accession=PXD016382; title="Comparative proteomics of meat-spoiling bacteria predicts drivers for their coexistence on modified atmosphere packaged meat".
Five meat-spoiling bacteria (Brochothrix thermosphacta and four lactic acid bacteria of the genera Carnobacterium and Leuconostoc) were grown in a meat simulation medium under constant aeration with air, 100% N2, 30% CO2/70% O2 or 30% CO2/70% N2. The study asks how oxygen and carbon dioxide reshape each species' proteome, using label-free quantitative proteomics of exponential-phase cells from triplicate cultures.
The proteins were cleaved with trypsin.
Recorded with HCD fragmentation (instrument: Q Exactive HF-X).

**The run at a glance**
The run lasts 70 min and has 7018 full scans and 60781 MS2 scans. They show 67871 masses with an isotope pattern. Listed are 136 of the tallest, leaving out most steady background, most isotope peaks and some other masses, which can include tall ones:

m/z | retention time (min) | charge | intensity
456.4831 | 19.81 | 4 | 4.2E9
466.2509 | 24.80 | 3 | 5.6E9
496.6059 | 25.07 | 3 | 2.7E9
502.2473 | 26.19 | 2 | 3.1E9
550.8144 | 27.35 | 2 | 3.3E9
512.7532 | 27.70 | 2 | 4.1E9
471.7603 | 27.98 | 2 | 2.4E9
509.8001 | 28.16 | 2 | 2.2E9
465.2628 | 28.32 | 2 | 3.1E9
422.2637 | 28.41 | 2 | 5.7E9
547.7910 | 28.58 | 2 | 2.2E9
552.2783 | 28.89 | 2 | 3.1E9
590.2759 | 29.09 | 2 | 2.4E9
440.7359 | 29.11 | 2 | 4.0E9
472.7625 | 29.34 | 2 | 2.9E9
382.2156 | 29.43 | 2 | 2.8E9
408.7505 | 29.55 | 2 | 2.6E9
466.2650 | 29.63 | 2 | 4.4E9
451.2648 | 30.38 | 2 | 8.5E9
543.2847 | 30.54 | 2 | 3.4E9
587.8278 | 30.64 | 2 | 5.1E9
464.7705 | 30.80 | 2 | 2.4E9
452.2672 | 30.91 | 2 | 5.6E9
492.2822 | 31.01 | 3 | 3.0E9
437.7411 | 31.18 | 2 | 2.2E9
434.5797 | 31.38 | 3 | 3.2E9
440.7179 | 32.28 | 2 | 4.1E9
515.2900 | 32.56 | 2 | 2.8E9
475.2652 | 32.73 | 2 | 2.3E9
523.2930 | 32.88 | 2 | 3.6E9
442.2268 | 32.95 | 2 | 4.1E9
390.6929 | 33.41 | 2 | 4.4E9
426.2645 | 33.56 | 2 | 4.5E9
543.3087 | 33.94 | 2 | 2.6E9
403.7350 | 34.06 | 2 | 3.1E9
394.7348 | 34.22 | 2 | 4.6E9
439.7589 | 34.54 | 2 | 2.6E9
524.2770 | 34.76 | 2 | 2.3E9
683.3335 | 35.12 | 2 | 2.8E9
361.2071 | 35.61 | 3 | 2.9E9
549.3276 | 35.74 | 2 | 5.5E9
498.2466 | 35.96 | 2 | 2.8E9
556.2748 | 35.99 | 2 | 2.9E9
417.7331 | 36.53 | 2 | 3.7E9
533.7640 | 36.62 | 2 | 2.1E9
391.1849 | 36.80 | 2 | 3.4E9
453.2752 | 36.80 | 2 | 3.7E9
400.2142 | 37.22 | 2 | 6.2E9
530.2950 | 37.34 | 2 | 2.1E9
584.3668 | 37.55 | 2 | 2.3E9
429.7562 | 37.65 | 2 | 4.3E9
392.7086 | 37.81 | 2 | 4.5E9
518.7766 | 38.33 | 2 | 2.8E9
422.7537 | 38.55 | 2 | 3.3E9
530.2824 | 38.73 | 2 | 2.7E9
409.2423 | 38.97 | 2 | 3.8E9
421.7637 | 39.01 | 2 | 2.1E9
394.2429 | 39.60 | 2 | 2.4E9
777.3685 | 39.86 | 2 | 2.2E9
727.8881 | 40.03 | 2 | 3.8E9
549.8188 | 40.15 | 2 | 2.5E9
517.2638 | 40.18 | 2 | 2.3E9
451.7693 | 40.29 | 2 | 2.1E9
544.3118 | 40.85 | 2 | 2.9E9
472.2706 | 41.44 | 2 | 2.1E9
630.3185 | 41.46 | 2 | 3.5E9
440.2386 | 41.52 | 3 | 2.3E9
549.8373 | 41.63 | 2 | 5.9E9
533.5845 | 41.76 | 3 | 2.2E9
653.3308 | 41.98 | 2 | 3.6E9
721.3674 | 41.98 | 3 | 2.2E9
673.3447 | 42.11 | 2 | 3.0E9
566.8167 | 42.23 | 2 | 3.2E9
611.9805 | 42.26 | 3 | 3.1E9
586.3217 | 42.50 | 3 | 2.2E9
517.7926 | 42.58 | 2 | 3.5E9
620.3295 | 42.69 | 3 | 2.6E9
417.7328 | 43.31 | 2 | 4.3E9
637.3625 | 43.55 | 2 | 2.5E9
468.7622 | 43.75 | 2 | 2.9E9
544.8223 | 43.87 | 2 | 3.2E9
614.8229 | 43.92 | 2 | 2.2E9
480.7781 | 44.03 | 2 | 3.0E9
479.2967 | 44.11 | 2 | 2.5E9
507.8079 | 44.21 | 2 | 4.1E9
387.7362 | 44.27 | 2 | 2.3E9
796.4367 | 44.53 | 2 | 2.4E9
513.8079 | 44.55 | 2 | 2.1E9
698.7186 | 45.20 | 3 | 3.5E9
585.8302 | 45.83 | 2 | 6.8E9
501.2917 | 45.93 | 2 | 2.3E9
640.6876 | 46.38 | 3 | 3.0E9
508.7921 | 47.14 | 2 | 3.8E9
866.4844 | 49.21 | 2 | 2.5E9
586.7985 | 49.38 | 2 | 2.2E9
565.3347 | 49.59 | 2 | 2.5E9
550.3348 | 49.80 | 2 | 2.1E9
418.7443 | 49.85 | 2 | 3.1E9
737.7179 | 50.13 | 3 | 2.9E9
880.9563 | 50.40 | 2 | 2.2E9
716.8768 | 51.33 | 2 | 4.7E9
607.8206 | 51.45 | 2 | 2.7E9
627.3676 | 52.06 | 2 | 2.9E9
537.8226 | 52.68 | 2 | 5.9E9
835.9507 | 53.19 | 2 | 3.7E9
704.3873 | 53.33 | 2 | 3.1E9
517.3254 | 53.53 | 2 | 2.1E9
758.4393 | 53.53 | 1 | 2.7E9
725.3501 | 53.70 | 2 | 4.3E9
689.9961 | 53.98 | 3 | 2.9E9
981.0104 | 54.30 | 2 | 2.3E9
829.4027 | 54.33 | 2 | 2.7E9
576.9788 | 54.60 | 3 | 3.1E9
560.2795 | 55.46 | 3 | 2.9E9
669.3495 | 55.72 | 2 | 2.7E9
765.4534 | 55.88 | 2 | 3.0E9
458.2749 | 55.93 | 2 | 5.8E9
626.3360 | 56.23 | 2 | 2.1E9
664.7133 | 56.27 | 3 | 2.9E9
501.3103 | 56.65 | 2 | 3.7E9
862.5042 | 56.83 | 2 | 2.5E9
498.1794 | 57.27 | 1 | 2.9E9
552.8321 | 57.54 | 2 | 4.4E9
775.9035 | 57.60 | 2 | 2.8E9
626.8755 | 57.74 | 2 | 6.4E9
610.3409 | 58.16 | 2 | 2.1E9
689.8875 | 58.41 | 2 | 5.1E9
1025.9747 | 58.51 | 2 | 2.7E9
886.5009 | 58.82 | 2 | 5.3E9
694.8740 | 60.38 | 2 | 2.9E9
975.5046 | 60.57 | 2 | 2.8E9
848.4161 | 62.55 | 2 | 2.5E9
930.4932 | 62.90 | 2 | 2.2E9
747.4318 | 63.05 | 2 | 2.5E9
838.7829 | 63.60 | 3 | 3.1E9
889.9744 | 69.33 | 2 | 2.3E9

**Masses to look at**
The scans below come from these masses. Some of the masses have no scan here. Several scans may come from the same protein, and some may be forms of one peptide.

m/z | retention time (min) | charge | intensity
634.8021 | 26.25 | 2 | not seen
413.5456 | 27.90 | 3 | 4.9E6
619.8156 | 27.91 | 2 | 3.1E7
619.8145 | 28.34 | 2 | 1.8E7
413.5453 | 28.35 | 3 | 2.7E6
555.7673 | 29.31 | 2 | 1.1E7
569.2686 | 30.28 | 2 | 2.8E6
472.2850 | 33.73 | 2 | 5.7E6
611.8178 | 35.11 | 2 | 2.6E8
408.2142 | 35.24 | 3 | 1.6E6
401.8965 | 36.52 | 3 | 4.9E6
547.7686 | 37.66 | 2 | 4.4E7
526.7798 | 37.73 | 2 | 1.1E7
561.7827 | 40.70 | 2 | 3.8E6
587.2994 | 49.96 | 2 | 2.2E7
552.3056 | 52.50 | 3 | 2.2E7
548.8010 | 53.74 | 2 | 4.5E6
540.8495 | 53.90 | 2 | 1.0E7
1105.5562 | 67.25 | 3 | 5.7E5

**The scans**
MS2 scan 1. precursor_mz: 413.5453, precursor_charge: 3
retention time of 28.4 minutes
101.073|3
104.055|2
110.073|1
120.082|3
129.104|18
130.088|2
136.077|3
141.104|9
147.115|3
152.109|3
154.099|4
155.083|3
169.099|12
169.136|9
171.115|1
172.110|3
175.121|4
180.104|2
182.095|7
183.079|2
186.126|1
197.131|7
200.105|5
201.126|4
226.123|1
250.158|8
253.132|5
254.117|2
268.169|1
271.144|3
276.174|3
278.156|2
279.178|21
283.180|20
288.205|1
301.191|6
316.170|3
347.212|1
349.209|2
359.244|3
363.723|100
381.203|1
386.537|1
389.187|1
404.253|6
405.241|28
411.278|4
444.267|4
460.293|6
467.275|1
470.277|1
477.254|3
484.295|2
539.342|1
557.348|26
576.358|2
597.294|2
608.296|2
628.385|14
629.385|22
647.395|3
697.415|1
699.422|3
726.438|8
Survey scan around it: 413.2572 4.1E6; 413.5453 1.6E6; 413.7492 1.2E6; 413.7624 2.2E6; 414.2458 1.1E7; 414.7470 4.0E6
Annotated peaks:
mz,ion
101.073,immonium Q
104.055,immonium M
129.104,y1-18
130.088,y1-17
147.115,y1
278.156,y2
316.170,b5^2
389.187,y3-17
477.254,y4
484.295,b4
608.296,y5
Best hit: KLNQM[Oxidation]MAQMK
Reliability: good
From: UPF0154 protein KIJ07_06530 (KIJ07_06530, A0ABS7V558)

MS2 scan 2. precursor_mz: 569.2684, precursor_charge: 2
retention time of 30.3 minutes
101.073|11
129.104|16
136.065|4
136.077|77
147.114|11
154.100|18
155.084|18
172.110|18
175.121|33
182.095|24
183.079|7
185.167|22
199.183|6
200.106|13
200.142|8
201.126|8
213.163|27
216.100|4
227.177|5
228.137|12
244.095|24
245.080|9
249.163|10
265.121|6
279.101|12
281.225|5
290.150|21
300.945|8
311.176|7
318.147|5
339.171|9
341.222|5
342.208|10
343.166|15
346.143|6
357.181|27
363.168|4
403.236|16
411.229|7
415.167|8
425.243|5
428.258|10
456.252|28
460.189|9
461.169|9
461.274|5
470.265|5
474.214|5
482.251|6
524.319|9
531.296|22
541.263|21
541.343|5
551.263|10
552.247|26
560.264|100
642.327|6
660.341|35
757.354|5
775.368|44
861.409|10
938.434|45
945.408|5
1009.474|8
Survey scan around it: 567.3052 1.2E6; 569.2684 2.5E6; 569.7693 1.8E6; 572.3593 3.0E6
Annotated peaks:
mz,ion
101.073,a1
136.077,immonium Y
172.110,a2
175.121,y1
182.095,b2-18
183.079,b2-17
200.106,b2
245.080,int(DE)
279.101,int(YD)
290.150,y2
346.143,b3-17
357.181,int(QID)
363.168,b3
403.236,y3
460.189,b4-18
461.169,b4-17
531.296,y4
560.264,precursor-18^2
642.327,y5-18
660.341,y5
757.354,y6-18
775.368,y6
938.434,y7
945.408,b8-18
1009.474,y8
Best hit: QAYDEQIDR
Reliability: firm
From: UvrABC system protein C (uvrC, A0ABS7V3A0)

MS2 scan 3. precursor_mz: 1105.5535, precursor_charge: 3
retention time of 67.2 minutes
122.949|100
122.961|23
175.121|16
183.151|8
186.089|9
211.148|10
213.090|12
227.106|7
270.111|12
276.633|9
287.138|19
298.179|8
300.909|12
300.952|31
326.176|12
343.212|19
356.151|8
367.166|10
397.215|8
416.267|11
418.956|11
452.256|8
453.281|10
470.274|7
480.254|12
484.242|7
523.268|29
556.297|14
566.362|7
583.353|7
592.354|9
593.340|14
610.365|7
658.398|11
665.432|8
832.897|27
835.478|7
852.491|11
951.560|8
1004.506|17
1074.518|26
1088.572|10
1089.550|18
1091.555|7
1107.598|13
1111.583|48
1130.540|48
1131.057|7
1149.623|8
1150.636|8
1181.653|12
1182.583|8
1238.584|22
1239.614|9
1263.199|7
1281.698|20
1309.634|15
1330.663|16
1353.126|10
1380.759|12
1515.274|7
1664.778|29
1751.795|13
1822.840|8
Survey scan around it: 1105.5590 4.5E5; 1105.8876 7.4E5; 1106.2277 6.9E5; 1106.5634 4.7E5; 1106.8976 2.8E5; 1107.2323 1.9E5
Annotated peaks: -
Best hit: no confident match

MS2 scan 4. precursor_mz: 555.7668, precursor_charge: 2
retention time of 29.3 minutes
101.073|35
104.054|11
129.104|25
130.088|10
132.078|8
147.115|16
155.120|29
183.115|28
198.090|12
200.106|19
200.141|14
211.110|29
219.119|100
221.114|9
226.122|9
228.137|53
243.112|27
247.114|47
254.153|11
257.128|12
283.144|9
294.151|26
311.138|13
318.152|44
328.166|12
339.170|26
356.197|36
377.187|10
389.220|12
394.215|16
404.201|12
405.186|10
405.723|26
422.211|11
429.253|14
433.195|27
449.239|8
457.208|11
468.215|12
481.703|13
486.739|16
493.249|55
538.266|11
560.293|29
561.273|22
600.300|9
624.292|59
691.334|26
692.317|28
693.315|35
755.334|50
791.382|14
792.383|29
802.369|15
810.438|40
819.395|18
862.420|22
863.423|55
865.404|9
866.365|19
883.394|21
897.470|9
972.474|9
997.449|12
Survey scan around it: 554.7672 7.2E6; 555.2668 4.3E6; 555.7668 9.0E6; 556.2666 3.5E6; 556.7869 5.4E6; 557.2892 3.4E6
Annotated peaks:
mz,ion
101.073,immonium Q
104.054,immonium M
129.104,y1-18
130.088,y1-17
147.115,y1
200.141,a2
211.110,b2-17
228.137,b2
294.151,y2
339.170,b3-17
356.197,b3
404.201,y3-18
405.186,y3-17
422.211,y3
429.253,y4-64
493.249,y4
560.293,y5-64
624.292,y5
691.334,y6-64
755.334,y6
819.395,y7-64
866.365,y7-17
883.394,y7
Best hit: LNQMMAQM[Oxidation]K
Reliability: firm
From: UPF0154 protein KIJ07_06530 (KIJ07_06530, A0ABS7V558)
Another precursor seems to contribute: M[Oxidation]VAVMGDNQK [z=2] - b2 247.114, b3 318.152, y3 389.220, y5 561.273, y7 791.382, y8 862.420

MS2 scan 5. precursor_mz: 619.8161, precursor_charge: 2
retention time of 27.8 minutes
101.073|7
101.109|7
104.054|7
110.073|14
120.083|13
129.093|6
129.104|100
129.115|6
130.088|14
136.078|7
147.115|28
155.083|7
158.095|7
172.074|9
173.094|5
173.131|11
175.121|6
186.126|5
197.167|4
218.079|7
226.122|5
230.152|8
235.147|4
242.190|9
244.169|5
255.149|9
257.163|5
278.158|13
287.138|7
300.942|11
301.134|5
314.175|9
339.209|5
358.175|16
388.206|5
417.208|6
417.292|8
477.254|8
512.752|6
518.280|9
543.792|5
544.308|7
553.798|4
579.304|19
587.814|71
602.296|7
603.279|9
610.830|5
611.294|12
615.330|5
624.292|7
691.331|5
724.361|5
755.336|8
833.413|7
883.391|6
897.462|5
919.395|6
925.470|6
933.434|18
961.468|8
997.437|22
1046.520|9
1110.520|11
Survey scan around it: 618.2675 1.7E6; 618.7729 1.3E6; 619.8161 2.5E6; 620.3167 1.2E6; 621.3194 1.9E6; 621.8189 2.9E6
Same neutral mass as scan 1, at another charge. A modification may sit on another residue here, which would move the fragments between the two sites. Shared peaks include that scan's y1, y2 and y4.
Annotated peaks:
mz,ion
101.073,immonium Q
101.109,a1
104.054,immonium M
129.104,y1-18
130.088,y1-17
147.115,y1
242.190,b2
278.158,y2
339.209,b3-17
388.206,y3-18
417.208,b7^2
477.254,y4
587.814,precursor-64^2
611.294,precursor-17^2
615.330,b5
624.292,y5
691.331,y6-64
755.336,y6
833.413,b7
883.391,y7
933.434,y8-64
961.468,b8
997.437,y8
1046.520,y9-64
1110.520,y9
Best hit: KLNQMM[Oxidation]AQMK
Reliability: good
From: UPF0154 protein KIJ07_06530 (KIJ07_06530, A0ABS7V558)

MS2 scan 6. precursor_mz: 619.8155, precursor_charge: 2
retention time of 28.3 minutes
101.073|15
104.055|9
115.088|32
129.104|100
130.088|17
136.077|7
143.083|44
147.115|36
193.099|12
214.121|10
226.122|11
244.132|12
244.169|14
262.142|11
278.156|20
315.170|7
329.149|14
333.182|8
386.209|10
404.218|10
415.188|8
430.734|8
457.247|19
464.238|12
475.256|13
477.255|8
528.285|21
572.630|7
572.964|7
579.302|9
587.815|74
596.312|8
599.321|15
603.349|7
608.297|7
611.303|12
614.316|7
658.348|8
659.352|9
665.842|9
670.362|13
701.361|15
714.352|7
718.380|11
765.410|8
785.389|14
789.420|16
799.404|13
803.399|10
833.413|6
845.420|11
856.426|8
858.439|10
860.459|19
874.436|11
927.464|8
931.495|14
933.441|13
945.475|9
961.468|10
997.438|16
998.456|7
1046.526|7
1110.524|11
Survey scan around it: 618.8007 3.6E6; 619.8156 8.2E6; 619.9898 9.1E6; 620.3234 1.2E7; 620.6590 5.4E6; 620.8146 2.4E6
Same precursor as scan 5. A modification may sit on another residue here, which would move the fragments between the two sites. Recurring here: that scan's b7, b8, y1, y2, y4, y8 and y9.
Annotated peaks:
mz,ion
101.073,immonium Q
104.055,immonium M
129.104,y1-18
130.088,y1-17
147.115,y1
278.156,y2
477.255,y4
587.815,precursor-64^2
608.297,y5
611.303,precursor-17^2
833.413,b7
933.441,y8-64
961.468,b8
997.438,y8
1046.526,y9-64
1110.524,y9
Best hit: KLNQM[Oxidation]MAQMK
Reliability: good
Runners-up: KLNQMM[Oxidation]AQMK [speculative]
From: UPF0154 protein KIJ07_06530 (KIJ07_06530, A0ABS7V558)

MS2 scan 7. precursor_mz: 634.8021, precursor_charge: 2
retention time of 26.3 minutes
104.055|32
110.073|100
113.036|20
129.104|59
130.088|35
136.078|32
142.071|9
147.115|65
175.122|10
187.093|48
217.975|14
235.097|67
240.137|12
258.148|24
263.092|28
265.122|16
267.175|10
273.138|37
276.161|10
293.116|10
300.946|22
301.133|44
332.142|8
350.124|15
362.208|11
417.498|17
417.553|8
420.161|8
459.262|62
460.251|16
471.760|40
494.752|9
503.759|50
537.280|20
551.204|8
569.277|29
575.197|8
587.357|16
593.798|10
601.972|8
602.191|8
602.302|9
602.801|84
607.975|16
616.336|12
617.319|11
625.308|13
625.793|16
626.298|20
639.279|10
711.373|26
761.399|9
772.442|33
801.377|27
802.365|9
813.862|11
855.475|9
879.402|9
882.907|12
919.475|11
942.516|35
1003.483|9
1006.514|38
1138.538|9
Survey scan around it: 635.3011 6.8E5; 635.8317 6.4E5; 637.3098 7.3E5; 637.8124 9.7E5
Annotated peaks:
mz,ion
104.055,immonium M
129.104,y1-18
130.088,y1-17
147.115,y1
235.097,a2
258.148,y2-17
263.092,b2
350.124,b3
362.208,y3
420.161,int(SM[Oxidation]GQ)
459.262,y4
471.760,y9-64^2
494.752,y9-18^2
503.759,y9^2
537.280,y10-64^2
569.277,y10^2
587.357,y5
602.801,precursor-64^2
625.793,precursor-18^2
626.298,precursor-18^2 iso1
772.442,y7
855.475,y8-64
919.475,y8
942.516,y9-64
1006.514,y9
Best hit: MMSM[Oxidation]GQKPSQK
Reliability: firm
From: UPF0154 protein KIJ07_06530 (KIJ07_06530, A0ABS7V558)

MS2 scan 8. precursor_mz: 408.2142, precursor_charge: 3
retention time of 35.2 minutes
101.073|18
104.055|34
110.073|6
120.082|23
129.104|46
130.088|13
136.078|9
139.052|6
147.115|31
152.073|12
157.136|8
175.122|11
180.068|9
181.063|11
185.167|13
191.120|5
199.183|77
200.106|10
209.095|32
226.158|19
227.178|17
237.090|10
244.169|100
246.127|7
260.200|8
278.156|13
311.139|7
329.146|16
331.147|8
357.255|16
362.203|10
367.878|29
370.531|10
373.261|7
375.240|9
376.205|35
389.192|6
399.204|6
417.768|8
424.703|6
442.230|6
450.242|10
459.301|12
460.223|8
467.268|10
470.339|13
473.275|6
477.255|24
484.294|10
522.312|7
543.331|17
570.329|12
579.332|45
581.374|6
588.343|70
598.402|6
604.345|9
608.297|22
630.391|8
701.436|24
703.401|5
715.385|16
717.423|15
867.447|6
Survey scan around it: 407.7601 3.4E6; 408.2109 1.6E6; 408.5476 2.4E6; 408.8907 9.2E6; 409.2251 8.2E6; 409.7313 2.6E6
Compared with scan 1, the neutral mass is about 15.99 Da lighter. Recurring here: scan 1's b4, y1, y2, y4 and y5.
Annotated peaks:
mz,ion
101.073,immonium Q
104.055,immonium M
129.104,y1-18
130.088,y1-17
147.115,y1
278.156,y2
389.192,y3-17
460.223,y4-17
467.268,b4-17
477.255,y4
484.294,b4
608.297,y5
Best hit: KLNQMMAQMK
Reliability: firm
From: UPF0154 protein KIJ07_06530 (KIJ07_06530, A0ABS7V558)

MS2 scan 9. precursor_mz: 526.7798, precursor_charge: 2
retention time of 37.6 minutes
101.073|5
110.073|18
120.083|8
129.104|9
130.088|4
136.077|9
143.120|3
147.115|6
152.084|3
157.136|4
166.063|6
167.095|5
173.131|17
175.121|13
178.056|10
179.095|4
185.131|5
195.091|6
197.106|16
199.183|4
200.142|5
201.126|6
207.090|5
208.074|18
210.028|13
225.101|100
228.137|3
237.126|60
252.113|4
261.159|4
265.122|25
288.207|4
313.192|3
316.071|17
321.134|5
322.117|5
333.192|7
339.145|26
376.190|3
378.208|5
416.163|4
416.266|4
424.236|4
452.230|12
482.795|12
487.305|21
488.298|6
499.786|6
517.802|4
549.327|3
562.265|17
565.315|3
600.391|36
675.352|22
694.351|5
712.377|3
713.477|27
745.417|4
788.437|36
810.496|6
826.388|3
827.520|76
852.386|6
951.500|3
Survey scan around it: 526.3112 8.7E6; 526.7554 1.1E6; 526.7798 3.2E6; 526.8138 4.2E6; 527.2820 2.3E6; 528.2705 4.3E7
Annotated peaks:
mz,ion
136.077,immonium Y
175.121,y1
237.126,a2
265.122,b2
333.192,y3
378.208,b3
562.265,y5
675.352,y6
788.437,y7
951.500,y8
Best hit: TYLINDASR
Reliability: firm
From: CinA family protein (KIJ12_04475, A0A9Q3XST7)
Another precursor seems to contribute: SHNIIAQLR [z=2] - b2 225.101, y2 288.207, b3 339.145, y3 416.266, b4 452.230, y4 487.305, b5 565.315, y5 600.391, y6 713.477, y7 827.520

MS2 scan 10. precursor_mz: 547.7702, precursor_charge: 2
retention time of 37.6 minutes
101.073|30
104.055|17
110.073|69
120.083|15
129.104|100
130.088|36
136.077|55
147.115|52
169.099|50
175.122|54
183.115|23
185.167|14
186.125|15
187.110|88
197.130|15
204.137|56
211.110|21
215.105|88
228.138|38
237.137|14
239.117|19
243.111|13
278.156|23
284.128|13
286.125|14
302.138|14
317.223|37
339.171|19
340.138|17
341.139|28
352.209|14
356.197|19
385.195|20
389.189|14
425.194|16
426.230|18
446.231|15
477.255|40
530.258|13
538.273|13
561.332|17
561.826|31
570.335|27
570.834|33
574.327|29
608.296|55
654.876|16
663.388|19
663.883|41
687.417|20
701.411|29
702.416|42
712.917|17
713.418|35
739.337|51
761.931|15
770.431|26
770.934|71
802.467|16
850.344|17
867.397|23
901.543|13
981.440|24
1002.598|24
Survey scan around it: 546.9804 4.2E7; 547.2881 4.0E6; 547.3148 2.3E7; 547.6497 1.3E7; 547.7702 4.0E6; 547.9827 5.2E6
Relative to scan 4, the neutral mass is about 15.99 Da lighter. The peaks in common include that scan's b2, b3 and y1. Shifted by that mass: that scan's y2 to 278.156, y4 to 477.255, y5 to 608.296, y6 to 739.337, y7 to 867.397.
Annotated peaks:
mz,ion
101.073,immonium Q
104.055,immonium M
129.104,y1-18
130.088,y1-17
147.115,y1
211.110,b2-17
228.138,b2
278.156,y2
339.171,b3-17
356.197,b3
389.189,y3-17
477.255,y4
608.296,y5
739.337,y6
867.397,y7
981.440,y8
Best hit: LNQMMAQMK
Reliability: firm
From: UPF0154 protein KIJ07_06530 (KIJ07_06530, A0ABS7V558)

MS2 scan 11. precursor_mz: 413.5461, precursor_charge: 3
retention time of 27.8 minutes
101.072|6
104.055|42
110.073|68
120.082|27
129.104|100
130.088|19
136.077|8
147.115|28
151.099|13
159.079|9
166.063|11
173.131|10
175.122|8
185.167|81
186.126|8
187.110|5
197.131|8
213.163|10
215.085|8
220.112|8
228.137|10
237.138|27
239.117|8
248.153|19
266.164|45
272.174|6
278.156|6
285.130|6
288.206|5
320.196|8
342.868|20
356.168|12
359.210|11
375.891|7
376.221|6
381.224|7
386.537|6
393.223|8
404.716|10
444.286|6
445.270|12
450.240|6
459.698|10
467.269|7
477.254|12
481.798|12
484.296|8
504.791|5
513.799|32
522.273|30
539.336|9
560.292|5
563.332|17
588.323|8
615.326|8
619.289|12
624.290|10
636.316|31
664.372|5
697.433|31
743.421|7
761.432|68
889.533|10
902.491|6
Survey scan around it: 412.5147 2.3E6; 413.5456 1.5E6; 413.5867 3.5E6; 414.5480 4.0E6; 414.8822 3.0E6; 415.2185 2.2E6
Same neutral mass as scan 6, in a different charge state and at about the same time. A modification may sit on another residue here, which would move the fragments between the two sites. Recurring here: scan 6's y1, y2 and y4.
Annotated peaks:
mz,ion
101.072,immonium Q
104.055,immonium M
129.104,y1-18
130.088,y1-17
147.115,y1
278.156,y2
467.269,b4-17
477.254,y4
484.296,b4
560.292,y5-64
624.290,y5
Best hit: KLNQMM[Oxidation]AQMK
Reliability: good
From: UPF0154 protein KIJ07_06530 (KIJ07_06530, A0ABS7V558)

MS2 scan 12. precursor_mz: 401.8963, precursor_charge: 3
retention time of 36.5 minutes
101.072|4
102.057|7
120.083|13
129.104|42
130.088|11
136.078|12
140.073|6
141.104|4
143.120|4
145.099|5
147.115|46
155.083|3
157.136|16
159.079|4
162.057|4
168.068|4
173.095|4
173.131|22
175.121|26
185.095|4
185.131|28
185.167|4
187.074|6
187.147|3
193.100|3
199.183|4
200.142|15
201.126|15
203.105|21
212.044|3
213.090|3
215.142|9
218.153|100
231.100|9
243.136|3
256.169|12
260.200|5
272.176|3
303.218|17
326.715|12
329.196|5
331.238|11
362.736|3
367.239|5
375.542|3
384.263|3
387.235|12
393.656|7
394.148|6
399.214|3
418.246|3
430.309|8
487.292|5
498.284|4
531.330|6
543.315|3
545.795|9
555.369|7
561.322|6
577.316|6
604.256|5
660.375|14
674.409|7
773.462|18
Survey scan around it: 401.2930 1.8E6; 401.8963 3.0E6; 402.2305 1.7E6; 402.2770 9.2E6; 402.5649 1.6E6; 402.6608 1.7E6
Annotated peaks:
mz,ion
102.057,immonium E
175.121,y1
203.105,a2
213.090,b2-18
231.100,b2
303.218,y2
387.235,y6^2
418.246,y3
487.292,y8^2
531.330,y4
660.375,y5
773.462,y6
Best hit: TETVIELDKR
Reliability: firm
From: UvrABC system protein C (uvrC, A0ABS7V3A0)

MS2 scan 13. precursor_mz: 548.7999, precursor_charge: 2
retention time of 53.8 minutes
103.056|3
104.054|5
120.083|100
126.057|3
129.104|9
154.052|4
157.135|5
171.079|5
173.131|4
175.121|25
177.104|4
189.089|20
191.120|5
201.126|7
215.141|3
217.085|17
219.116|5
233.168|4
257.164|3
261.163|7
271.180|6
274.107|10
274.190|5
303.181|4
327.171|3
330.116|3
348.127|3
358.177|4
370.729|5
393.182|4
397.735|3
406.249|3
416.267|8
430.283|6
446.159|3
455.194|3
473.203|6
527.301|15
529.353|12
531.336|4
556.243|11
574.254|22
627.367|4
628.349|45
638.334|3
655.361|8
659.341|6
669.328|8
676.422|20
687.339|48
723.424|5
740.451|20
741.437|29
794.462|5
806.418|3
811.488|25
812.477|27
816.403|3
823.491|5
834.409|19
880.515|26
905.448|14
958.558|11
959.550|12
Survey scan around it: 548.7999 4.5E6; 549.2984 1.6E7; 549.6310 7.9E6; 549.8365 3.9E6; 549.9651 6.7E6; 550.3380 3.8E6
Annotated peaks:
mz,ion
120.083,immonium F
175.121,y1
189.089,a2
217.085,b2
274.107,b3
303.181,y2
416.267,y3
529.353,y4
676.422,y5
823.491,y6
880.515,y7
905.448,b8-17
Best hit: SEGFFLIQR
Reliability: firm
From: UvrABC system protein C (uvrC, A0ABS7V3A0)

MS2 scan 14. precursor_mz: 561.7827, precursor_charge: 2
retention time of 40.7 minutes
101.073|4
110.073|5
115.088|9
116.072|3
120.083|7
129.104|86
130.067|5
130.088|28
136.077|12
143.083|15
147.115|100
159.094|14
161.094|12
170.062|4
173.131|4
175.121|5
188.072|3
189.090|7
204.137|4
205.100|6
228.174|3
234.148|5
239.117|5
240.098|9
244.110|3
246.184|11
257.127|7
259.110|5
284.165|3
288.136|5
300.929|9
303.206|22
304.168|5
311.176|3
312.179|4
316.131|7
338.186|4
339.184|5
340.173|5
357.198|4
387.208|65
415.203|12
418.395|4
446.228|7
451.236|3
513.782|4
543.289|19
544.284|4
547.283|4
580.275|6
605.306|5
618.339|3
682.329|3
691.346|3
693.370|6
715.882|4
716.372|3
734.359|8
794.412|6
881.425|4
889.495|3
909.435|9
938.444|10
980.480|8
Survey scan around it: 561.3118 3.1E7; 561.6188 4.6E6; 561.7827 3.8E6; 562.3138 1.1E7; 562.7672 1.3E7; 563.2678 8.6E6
Annotated peaks:
mz,ion
115.088,a2
120.083,immonium F
143.083,b2
175.121,y1
304.168,y2
451.236,y3
543.289,b6
580.275,y4
693.370,y5
794.412,y6
909.435,y7
980.480,y8
Best hit: AAADTLEFER
Reliability: good
From: UvrABC system protein C (uvrC, A0ABS7V3A0)

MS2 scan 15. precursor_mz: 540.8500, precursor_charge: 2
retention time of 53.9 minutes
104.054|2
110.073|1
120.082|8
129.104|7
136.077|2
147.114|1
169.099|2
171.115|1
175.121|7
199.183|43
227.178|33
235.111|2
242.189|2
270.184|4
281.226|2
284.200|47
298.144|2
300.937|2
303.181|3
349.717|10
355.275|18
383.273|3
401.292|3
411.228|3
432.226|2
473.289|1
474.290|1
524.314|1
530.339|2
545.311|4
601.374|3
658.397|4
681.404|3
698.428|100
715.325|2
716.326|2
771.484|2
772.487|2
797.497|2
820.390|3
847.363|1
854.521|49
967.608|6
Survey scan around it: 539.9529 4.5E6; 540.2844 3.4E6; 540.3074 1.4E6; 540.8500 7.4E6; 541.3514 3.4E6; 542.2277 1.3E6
Annotated peaks:
mz,ion
169.099,int(PA)
171.115,int(LG)
175.121,y1
199.183,a2
227.178,b2
270.184,int(LGV)
284.200,b3
298.144,int(PAE)
349.717,y6^2
355.275,a4
383.273,b4
401.292,y3
411.228,int(PAEI)
524.314,int(PAEII)
530.339,y4
601.374,y5
681.404,y6-17
698.428,y6
797.497,y7
854.521,y8
967.608,y9
Best hit: ILGVPAEIIR
Reliability: firm
From: CinA family protein (KIJ12_04475, A0A9Q3XST7)
Another precursor seems to contribute: GTHGTNFMILLEQR [z=3] - y2 303.181, y3 432.226, y4 545.311, y5 658.397, b7 715.325, y6 771.484

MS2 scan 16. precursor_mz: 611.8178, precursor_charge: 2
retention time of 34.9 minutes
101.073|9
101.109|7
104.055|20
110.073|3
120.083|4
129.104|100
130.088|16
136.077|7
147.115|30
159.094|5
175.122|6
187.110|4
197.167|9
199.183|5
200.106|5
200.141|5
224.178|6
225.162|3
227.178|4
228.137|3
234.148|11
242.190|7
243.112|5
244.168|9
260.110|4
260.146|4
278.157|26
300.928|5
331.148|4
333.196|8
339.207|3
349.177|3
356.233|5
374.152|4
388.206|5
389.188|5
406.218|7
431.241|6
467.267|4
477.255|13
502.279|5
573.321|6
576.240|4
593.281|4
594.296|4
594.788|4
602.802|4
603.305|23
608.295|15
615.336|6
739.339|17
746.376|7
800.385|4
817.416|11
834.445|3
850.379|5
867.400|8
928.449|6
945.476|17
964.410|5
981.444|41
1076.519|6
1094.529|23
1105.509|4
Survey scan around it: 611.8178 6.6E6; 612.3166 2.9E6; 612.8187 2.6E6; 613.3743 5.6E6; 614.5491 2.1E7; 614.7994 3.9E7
The same neutral mass as scan 8, at another charge and at about the same time. Shared peaks include that scan's y1, y2, y4 and y5.
Annotated peaks:
mz,ion
101.073,immonium Q
101.109,a1
104.055,immonium M
129.104,y1-18
130.088,y1-17
147.115,y1
200.106,int(AQ)
200.141,int(LN-28)
224.178,b2-18
225.162,b2-17
228.137,int(LN)
242.190,b2
243.112,int(NQ)
260.110,int(QM)
260.146,y2-18
278.157,y2
331.148,int(MAQ)
339.207,b3-17
356.233,b3
374.152,int(NQM)
388.206,y3-18
389.188,y3-17
406.218,y3
467.267,b4-17
477.255,y4
603.305,precursor-17^2
608.295,y5
615.336,b5
739.339,y6
746.376,b6
800.385,b7-17
817.416,b7
850.379,y7-17
867.400,y7
928.449,b8-17
945.476,b8
964.410,y8-17
981.444,y8
1076.519,b9
1094.529,y9
Best hit: KLNQMMAQMK
Reliability: firm
From: UPF0154 protein KIJ07_06530 (KIJ07_06530, A0ABS7V558)

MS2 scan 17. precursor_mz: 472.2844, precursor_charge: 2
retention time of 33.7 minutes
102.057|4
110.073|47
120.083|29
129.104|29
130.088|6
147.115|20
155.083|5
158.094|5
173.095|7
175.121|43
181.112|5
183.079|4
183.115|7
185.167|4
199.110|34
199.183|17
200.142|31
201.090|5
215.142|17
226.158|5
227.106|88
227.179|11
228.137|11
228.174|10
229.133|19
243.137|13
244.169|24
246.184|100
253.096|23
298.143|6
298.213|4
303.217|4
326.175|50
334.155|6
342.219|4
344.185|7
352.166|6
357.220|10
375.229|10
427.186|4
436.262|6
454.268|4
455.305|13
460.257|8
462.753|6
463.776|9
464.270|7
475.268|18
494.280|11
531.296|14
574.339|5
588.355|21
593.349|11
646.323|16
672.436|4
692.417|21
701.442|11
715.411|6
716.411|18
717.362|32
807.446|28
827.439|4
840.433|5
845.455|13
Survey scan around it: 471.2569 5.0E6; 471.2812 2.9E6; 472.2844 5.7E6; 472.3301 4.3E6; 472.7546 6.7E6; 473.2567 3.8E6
Annotated peaks:
mz,ion
102.057,a1
129.104,y1-18
130.088,y1-17
147.115,y1
215.142,a2
229.133,y4-18^2
243.137,b2
303.217,y2
342.219,y6-18^2
463.776,precursor-17^2
475.268,y4
588.355,y5
701.442,y6
Best hit: ELIIGDRK
Reliability: fair
From: ATP synthase subunit alpha (atpA, A0AB35FWJ9), if the peptide is right

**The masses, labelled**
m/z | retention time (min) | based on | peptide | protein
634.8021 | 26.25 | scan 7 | MMSM[Oxidation]GQKPSQK | UPF0154 protein KIJ07_06530 (A0ABS7V558)
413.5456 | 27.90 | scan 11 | KLNQMM[Oxidation]AQMK | UPF0154 protein KIJ07_06530 (A0ABS7V558)
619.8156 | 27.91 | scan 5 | KLNQMM[Oxidation]AQMK | UPF0154 protein KIJ07_06530 (A0ABS7V558)
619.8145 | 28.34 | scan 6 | KLNQM[Oxidation]MAQMK (site uncertain) | UPF0154 protein KIJ07_06530 (A0ABS7V558)
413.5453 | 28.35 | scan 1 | KLNQM[Oxidation]MAQMK | UPF0154 protein KIJ07_06530 (A0ABS7V558)
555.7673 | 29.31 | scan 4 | LNQMMAQM[Oxidation]K | UPF0154 protein KIJ07_06530 (A0ABS7V558)
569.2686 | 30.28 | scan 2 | QAYDEQIDR | uvrC
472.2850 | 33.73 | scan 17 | ELIIGDRK (uncertain) | atpA, if the peptide is right
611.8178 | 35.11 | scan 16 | KLNQMMAQMK | UPF0154 protein KIJ07_06530 (A0ABS7V558)
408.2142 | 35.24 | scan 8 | KLNQMMAQMK | UPF0154 protein KIJ07_06530 (A0ABS7V558)
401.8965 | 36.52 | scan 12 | TETVIELDKR | uvrC
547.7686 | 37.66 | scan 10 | LNQMMAQMK | UPF0154 protein KIJ07_06530 (A0ABS7V558)
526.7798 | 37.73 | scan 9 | TYLINDASR | CinA family protein (A0A9Q3XST7)
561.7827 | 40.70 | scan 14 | AAADTLEFER | uvrC
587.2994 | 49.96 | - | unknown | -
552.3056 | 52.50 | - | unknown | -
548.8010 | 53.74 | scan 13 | SEGFFLIQR | uvrC
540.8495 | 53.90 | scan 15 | ILGVPAEIIR | CinA family protein (A0A9Q3XST7)
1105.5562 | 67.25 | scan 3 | unknown | -

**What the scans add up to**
- Scans 1, 4, 5, 6, 7, 8, 10, 11 and 16: 3 peptides of UPF0154 protein KIJ07_06530 (KIJ07_06530, A0ABS7V558). These scans cover residues 50-70 of its 79 residues.
- Scans 2, 12, 13 and 14: 4 peptides of UvrABC system protein C (uvrC, A0ABS7V3A0). These scans cover residues 182-190, 212-221 and 499-517 of its 596 residues.
- Scans 9 and 15: 2 peptides of CinA family protein (KIJ12_04475, A0A9Q3XST7). These scans cover residues 59-68 and 126-134 of its 159 residues.